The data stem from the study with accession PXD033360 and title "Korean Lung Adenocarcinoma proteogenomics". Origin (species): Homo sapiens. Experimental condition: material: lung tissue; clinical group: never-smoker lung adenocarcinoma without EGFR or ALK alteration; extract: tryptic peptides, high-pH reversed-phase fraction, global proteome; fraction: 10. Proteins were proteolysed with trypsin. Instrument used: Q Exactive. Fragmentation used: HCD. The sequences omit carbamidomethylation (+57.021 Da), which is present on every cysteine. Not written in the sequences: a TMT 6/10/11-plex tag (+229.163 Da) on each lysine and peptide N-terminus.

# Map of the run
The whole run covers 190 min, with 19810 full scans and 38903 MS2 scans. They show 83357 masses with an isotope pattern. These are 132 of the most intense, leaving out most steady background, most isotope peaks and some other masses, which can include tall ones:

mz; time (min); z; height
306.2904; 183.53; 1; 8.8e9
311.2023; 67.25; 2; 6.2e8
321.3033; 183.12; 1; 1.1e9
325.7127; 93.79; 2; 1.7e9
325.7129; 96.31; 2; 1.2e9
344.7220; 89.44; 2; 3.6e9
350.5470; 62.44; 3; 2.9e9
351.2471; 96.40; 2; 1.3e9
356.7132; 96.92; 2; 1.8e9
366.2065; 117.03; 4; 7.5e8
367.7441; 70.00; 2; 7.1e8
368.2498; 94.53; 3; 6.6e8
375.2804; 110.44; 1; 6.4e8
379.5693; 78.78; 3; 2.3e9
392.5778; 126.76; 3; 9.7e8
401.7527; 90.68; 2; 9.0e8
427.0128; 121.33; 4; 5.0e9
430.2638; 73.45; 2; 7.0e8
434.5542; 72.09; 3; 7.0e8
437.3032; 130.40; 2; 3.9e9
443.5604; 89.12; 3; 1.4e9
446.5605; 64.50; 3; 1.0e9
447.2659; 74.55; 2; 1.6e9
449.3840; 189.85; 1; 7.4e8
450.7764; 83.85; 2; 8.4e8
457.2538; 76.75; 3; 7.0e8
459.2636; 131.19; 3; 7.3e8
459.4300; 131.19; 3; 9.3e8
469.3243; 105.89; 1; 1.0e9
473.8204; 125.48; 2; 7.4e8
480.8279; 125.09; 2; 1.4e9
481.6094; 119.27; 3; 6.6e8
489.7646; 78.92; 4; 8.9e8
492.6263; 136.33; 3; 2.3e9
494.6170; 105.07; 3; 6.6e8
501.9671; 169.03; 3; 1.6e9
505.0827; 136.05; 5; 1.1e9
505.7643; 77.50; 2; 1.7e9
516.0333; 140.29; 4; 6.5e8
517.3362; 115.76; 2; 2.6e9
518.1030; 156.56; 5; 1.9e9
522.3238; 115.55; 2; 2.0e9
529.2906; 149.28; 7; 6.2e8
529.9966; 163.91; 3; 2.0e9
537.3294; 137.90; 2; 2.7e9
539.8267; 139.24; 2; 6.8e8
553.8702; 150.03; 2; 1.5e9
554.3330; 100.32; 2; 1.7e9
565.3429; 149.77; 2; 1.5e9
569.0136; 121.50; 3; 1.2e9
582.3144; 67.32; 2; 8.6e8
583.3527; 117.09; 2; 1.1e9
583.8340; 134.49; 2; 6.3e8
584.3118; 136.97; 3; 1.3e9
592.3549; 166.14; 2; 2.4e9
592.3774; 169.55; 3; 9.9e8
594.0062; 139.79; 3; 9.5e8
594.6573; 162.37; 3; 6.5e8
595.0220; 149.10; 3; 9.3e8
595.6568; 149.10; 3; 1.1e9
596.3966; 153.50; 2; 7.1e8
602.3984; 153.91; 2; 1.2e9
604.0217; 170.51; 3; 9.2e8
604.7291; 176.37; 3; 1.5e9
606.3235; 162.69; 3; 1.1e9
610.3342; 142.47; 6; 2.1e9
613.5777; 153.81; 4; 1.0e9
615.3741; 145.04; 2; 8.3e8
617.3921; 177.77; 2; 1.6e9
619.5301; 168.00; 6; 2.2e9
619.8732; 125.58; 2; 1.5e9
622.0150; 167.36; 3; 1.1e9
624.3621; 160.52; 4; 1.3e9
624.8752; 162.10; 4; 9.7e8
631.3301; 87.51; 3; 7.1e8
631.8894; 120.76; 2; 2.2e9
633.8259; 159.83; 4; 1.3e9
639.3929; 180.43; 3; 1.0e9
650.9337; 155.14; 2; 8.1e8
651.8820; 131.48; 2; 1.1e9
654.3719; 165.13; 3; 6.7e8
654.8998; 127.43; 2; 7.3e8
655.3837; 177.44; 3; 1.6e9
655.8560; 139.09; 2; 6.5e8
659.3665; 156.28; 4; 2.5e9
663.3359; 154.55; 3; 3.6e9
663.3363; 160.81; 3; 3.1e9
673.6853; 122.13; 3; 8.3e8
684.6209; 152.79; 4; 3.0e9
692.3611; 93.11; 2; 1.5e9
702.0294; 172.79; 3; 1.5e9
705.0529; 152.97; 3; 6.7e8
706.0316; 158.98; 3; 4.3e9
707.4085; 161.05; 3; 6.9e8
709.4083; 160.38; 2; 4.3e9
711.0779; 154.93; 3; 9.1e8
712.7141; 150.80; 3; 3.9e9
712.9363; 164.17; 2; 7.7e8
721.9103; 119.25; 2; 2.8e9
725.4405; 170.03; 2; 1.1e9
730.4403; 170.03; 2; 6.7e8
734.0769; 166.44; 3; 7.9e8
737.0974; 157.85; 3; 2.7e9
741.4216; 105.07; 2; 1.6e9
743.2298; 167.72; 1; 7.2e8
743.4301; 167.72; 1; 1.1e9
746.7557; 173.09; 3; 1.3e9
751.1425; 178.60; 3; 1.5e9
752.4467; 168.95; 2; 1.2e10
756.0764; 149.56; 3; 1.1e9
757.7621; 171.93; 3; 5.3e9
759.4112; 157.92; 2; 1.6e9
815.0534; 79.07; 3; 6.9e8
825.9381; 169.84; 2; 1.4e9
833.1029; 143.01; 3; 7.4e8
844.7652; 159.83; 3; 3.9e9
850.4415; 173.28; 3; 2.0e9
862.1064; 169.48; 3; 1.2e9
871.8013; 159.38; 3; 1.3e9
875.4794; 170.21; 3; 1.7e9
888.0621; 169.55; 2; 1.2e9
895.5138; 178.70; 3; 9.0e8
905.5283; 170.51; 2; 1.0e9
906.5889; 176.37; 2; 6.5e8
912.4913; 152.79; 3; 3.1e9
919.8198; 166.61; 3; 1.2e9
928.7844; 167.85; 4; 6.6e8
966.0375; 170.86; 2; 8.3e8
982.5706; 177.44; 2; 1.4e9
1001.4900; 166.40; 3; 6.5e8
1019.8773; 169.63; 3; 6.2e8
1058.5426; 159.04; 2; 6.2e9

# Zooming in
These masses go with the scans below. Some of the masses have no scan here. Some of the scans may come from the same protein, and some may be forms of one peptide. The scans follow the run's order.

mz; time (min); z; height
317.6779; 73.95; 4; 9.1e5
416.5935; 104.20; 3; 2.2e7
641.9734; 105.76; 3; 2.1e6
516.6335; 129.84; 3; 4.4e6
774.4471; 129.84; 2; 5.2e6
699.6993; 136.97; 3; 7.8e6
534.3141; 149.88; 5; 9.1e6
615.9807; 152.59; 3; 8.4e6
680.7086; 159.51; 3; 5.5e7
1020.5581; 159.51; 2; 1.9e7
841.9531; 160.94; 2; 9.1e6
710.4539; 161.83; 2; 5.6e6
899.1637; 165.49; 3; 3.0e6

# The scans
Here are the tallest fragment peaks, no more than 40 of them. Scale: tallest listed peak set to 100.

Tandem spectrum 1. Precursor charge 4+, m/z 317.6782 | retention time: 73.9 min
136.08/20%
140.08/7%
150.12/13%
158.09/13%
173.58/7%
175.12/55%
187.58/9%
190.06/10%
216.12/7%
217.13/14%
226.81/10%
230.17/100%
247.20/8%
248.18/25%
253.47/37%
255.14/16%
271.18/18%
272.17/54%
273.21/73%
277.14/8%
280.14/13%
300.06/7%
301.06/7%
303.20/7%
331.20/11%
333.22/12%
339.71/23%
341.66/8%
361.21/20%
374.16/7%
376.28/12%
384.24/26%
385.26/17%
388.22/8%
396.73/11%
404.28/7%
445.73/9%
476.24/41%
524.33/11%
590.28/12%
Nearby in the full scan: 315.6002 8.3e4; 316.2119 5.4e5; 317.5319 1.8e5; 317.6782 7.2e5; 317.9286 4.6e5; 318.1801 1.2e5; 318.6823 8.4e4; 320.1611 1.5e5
Fragment assignments: {"y1": 175.12, "y2": 272.17, "y3": 385.26, "y4++": 271.18, "y5++": 339.71, "y5+++": 226.81, "y6++": 396.73, "b1": 361.21, "b2": 476.24, "b3": 590.28, "y1-NH3": 158.09, "y2-NH3": 255.14, "y4-NH3": 524.33, "y5-NH3++": 331.20, "y6-NH3++": 388.22, "y7-NH3++": 445.73, "a1": 333.22, "whole tag": 230.17}
Peptide call: MDNHRIPR, high, 99%

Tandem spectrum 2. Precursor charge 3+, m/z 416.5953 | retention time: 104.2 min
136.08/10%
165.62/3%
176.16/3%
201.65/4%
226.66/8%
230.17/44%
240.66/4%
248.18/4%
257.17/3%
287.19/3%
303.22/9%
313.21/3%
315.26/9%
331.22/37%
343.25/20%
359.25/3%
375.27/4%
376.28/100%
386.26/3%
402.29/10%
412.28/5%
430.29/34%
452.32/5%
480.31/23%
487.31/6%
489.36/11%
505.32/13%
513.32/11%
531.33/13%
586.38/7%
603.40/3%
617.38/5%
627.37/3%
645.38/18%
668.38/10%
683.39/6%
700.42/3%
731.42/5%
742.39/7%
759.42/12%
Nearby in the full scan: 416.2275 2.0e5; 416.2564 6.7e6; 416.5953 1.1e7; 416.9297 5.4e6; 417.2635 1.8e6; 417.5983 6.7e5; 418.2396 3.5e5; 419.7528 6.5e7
Fragment assignments: {"y1": 376.28, "y2": 489.36, "y3": 603.40, "b1": 331.22, "b2": 430.29, "b3": 531.33, "b4": 645.38, "b5": 759.42, "y1-NH3": 359.25, "y3-NH3": 586.38, "y4-NH3": 700.42, "b2-H2O": 412.28, "b3-H2O": 513.32, "b4-H2O": 627.37, "b5-NH3": 742.39, "a1": 303.22, "a2": 402.29, "a4": 617.38, "a5": 731.42, "whole tag": 230.17}
Peptide call: TVTNNLK, high, 99%

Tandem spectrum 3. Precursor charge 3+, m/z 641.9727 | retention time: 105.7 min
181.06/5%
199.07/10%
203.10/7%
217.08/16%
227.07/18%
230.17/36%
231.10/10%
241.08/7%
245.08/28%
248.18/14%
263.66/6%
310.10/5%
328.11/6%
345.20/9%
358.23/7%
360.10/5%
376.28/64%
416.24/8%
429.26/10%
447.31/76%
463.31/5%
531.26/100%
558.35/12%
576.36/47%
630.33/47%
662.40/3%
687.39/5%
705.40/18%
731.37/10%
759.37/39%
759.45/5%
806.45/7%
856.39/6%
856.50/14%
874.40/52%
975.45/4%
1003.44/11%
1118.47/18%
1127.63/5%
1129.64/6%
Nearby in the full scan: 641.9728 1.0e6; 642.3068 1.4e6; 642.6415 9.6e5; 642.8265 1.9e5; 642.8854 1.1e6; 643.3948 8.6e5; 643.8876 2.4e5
Fragment assignments: {"y1": 376.28, "y2": 447.31, "y3": 576.36, "y4": 705.40, "y5": 806.45, "b1": 345.20, "b2": 416.24, "b3": 531.26, "b4": 630.33, "b5": 759.37, "b6": 874.40, "b7": 1003.44, "b8": 1118.47, "y3-H2O": 558.35, "y4-H2O": 687.39, "b6-H2O": 856.39, "a5": 731.37, "a7": 975.45, "int. DT-H2O": 199.07, "int. TE-CO": 203.10, "int. DT": 217.08, "int. ED-H2O": 227.07, "int. TE": 231.10, "int. ED": 245.08, "int. DED": 360.10, "whole tag": 230.17}
Peptide call: DADVEDEDTEEAK, high, 99%

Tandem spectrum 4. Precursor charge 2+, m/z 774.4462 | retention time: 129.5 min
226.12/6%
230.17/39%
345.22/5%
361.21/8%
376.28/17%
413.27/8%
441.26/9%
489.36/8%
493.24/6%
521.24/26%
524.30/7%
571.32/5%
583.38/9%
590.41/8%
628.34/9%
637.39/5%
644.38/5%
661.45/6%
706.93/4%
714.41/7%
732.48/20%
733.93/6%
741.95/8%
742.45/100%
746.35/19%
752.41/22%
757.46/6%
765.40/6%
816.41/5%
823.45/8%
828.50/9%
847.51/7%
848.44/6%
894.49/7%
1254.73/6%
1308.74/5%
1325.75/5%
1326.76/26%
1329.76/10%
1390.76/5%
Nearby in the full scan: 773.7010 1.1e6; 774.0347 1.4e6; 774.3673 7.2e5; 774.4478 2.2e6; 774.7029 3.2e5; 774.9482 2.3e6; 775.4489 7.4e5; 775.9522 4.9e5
Fragment assignments: {"y1": 376.28, "y2": 489.36, "y3": 590.41, "y4": 661.45, "y5": 732.48, "y6": 847.51, "b2": 441.26, "b5": 816.41, "b3-CH4SO": 524.30, "b4-CH4SO": 637.39, "b5-CH4SO": 752.41, "b6-CH4SO": 823.45, "b7-CH4SO": 894.49, "a2": 413.27, "prec-CH4SO++": 742.45, "whole tag": 230.17}
Peptide call: PNM(+15.99)IDAATLK, high, 98%

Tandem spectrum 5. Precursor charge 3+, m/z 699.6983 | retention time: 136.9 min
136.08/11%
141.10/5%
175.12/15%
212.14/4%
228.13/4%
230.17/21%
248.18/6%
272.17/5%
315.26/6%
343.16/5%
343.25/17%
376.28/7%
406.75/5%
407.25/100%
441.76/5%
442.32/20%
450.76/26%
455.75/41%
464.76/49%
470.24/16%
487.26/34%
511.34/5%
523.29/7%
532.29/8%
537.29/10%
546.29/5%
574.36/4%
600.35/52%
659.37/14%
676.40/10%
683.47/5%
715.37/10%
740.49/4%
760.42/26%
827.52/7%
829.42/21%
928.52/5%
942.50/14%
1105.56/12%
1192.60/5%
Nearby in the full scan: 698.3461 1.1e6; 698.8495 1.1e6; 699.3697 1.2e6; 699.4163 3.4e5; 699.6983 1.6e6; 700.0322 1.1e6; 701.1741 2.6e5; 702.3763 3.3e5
Fragment assignments: {"y1": 175.12, "y4": 487.26, "y5": 600.35, "y6": 715.37, "y7": 829.42, "y8": 942.50, "y9": 1105.56, "y10": 1192.60, "b1": 343.25, "b2": 442.32, "b4": 659.37, "y4-NH3": 470.24, "b7-CH4SO": 928.52, "a1": 315.26, "a3": 574.36, "int. LN": 228.13, "int. LND": 343.16, "imm. Y": 136.08, "whole tag": 230.17}
Peptide call: LVCGM(+15.99)VSYLNDLPSQR, fairly high, 90%

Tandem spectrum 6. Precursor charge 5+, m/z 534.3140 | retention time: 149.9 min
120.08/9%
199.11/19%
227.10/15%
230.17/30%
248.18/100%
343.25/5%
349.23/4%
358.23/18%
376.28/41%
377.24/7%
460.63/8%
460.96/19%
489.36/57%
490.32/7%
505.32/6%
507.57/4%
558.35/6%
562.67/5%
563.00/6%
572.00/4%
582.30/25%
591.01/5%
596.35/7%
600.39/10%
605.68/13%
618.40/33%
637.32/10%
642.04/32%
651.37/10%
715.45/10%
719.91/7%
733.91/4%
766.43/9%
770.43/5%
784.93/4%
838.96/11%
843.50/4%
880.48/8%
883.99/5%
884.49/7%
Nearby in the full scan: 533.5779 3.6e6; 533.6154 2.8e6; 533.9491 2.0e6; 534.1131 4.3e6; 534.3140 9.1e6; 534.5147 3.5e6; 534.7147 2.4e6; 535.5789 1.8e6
Fragment assignments: -
Peptide call: unknown

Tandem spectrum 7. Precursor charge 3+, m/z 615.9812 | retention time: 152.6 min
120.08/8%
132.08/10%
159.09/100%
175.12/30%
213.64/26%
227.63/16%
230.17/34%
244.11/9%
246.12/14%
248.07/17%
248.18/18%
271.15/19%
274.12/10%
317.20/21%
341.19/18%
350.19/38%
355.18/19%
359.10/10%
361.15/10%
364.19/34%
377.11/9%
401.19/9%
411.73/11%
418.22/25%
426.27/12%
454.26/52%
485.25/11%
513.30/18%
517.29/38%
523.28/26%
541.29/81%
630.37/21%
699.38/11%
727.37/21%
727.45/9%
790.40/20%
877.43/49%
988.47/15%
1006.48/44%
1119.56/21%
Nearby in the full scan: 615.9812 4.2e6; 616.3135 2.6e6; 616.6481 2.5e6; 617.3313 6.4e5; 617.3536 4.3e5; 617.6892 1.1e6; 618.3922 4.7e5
Fragment assignments: {"y1": 175.12, "y3": 418.22, "y4": 517.29, "y5": 630.37, "y6": 790.40, "y7": 877.43, "y8": 1006.48, "y9": 1119.56, "b1": 317.20, "b2": 454.26, "b2++": 227.63, "b3": 541.29, "b3++": 271.15, "b4": 727.37, "b4++": 364.19, "b6++": 485.25, "y3-NH3": 401.19, "y8-H2O": 988.47, "b3-H2O": 523.28, "b4-H2O++": 355.18, "b5-H2O++": 411.73, "a2": 426.27, "a3": 513.30, "a4": 699.38, "int. GW": 244.11, "int. SW-CO": 246.12, "int. SC": 248.07, "int. SW": 274.12, "int. ESC-H2O": 359.10, "int. SCI": 361.15, "int. ESC": 377.11, "imm. W": 159.09, "whole tag": 230.17}
Peptide call: SHSWLESCIVGWR, high, 99%

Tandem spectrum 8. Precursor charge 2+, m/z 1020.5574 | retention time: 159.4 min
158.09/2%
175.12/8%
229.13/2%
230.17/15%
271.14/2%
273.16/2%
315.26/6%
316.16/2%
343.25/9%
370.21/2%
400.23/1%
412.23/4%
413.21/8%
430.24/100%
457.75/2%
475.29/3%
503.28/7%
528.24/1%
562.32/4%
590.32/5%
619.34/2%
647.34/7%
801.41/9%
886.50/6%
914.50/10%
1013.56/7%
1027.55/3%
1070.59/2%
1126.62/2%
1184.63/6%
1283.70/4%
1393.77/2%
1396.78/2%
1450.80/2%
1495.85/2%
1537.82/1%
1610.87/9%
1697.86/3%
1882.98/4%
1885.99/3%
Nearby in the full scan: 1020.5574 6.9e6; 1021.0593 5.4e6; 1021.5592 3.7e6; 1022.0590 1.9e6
Fragment assignments: {"y1": 175.12, "y4": 430.24, "y10": 1027.55, "y11": 1126.62, "y14": 1393.77, "y15": 1450.80, "y16": 1537.82, "y17": 1697.86, "b1": 343.25, "b2": 503.28, "b3": 590.32, "b4": 647.34, "b6": 801.41, "b7": 914.50, "b8": 1013.56, "b9": 1070.59, "b10": 1184.63, "b11": 1283.70, "b12": 1396.78, "b13": 1495.85, "b14": 1610.87, "y1-NH3": 158.09, "y2-NH3": 229.13, "y3-NH3": 316.16, "y4-H2O": 412.23, "y4-NH3": 413.21, "y5-NH3": 528.24, "a1": 315.26, "a2": 475.29, "a3": 562.32, "a4": 619.34, "a7": 886.50, "int. VGN": 271.14, "int. VGNV": 370.21, "whole tag": 230.17}
Peptide call: LCSGPGIVGNVLVDPSAR, high, 99%

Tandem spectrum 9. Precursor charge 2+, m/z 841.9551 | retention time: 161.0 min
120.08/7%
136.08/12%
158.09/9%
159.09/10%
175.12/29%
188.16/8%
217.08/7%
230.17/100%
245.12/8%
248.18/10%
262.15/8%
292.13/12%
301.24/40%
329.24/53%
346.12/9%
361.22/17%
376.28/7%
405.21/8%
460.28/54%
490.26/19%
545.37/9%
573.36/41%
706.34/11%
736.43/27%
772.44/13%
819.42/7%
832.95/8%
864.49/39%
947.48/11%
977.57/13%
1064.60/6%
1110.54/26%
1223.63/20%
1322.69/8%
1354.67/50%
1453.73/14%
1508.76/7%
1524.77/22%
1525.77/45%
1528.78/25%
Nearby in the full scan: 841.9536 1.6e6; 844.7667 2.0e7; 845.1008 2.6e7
Fragment assignments: {"y1": 175.12, "y2": 262.15, "y3": 361.22, "y4": 490.26, "y6": 706.34, "y7": 819.42, "y8": 947.48, "y9": 1110.54, "y10": 1223.63, "y11": 1354.67, "b1": 329.24, "b2": 460.28, "b3": 573.36, "b4": 736.43, "b5": 864.49, "b6": 977.57, "b7": 1064.60, "b9": 1322.69, "y1-NH3": 158.09, "y2-NH3": 245.12, "a1": 301.24, "a3": 545.37, "prec-H2O++": 832.95, "int. SE": 217.08, "int. YQ": 292.13, "int. SEE": 346.12, "int. LYQ": 405.21, "imm. Y": 136.08, "whole tag": 230.17}
Peptide call: VMLYQISEEVSR, high, 99%

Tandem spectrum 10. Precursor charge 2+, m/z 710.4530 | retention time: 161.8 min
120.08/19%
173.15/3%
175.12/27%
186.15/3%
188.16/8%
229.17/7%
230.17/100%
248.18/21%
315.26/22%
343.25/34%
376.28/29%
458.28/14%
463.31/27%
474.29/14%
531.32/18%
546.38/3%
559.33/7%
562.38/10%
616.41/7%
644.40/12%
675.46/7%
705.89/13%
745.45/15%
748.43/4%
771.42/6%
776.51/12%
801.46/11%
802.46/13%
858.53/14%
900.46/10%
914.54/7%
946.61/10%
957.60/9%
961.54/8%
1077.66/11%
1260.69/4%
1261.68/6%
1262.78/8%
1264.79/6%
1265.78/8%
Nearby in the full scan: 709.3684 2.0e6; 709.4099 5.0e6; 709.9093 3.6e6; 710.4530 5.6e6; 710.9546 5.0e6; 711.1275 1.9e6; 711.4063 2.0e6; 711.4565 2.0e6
Fragment assignments: {"y1": 376.28, "y2": 463.31, "y3": 562.38, "y4": 675.46, "y5": 776.51, "y7": 946.61, "y8": 1077.66, "b1": 343.25, "b2": 474.29, "b3": 531.32, "b4": 644.40, "b5": 745.45, "b6": 858.53, "b7": 957.60, "a1": 315.26, "a4": 616.41, "whole tag": 230.17}
Peptide call: IMGITLVSK, high, 99%

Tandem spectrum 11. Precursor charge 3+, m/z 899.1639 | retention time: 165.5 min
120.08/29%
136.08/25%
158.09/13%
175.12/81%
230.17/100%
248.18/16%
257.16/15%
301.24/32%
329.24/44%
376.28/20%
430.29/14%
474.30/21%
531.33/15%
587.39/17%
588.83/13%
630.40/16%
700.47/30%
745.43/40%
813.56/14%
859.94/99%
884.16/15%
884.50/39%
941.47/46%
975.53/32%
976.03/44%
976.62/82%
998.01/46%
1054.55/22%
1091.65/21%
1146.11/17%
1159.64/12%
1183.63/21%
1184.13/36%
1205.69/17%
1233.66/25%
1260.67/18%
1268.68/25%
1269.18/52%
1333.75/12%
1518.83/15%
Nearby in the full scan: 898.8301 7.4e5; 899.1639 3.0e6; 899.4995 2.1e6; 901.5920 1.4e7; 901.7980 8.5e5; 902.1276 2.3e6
Fragment assignments: {"y1": 175.12, "y4": 474.30, "y5": 587.39, "y6": 700.47, "y7": 813.56, "y8": 976.62, "y9": 1091.65, "y10": 1205.69, "y11": 1333.75, "y13": 1518.83, "y16++": 975.53, "y20++": 1183.63, "b1": 329.24, "b2": 430.29, "b3": 531.33, "b4": 630.40, "b5": 745.43, "b8++": 588.83, "b13++": 859.94, "b14++": 941.47, "b15++": 998.01, "b16++": 1054.55, "y1-NH3": 158.09, "y2-NH3": 257.16, "b6-NH3": 884.50, "b8-NH3": 1159.64, "b18-NH3++": 1146.11, "a1": 301.24, "imm. F": 120.08, "imm. Y": 136.08, "whole tag": 230.17, "y16++ isotope": 976.03, "y20++ isotope": 1184.13}
Peptide call: VTTVDRFQGQQNDYILLSLVR isolated at M+1, high, 99%

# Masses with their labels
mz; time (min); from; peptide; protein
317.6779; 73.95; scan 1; MDNHRIPR; ACOX1
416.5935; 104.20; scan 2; TVTNNLK; TPM1
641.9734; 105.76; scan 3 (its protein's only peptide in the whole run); DADVEDEDTEEAK; AQR (rests on one peptide)
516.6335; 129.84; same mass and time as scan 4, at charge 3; PNM(+15.99)IDAATLK; FGG
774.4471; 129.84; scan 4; PNM(+15.99)IDAATLK; FGG
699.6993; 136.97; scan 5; LVCGM(+15.99)VSYLNDLPSQR; ACOX1
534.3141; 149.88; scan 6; unassigned; -
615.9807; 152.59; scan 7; SHSWLESCIVGWR; GMPPB
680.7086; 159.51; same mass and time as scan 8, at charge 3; LCSGPGIVGNVLVDPSAR; GMPPB
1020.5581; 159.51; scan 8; LCSGPGIVGNVLVDPSAR; GMPPB
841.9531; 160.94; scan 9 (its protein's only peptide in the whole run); VMLYQISEEVSR; CASP8 (rests on one peptide)
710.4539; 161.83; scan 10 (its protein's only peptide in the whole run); IMGITLVSK; LYVE1 (rests on one peptide)
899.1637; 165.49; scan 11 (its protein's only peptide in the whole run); VTTVDRFQGQQNDYILLSLVR isolated at M+1; AQR (rests on one peptide)

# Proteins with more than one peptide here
- Scans 1 and 5: 2 peptides of Peroxisomal acyl-coenzyme A oxidase 1 (ACOX1, Q15067). These scans cover residues 242-249 and 447-462 of its 660 residues.
- Scans 3 and 11: 2 peptides of RNA helicase aquarius (AQR, O60306). These scans cover residues 763-775 and 1257-1277 of its 1485 residues.
- Scans 7 and 8: 2 peptides of Mannose-1-phosphate guanylyltransferase catalytic subunit beta (GMPPB, Q9Y5P6). These scans cover residues 244-261 and 299-311 of its 360 residues.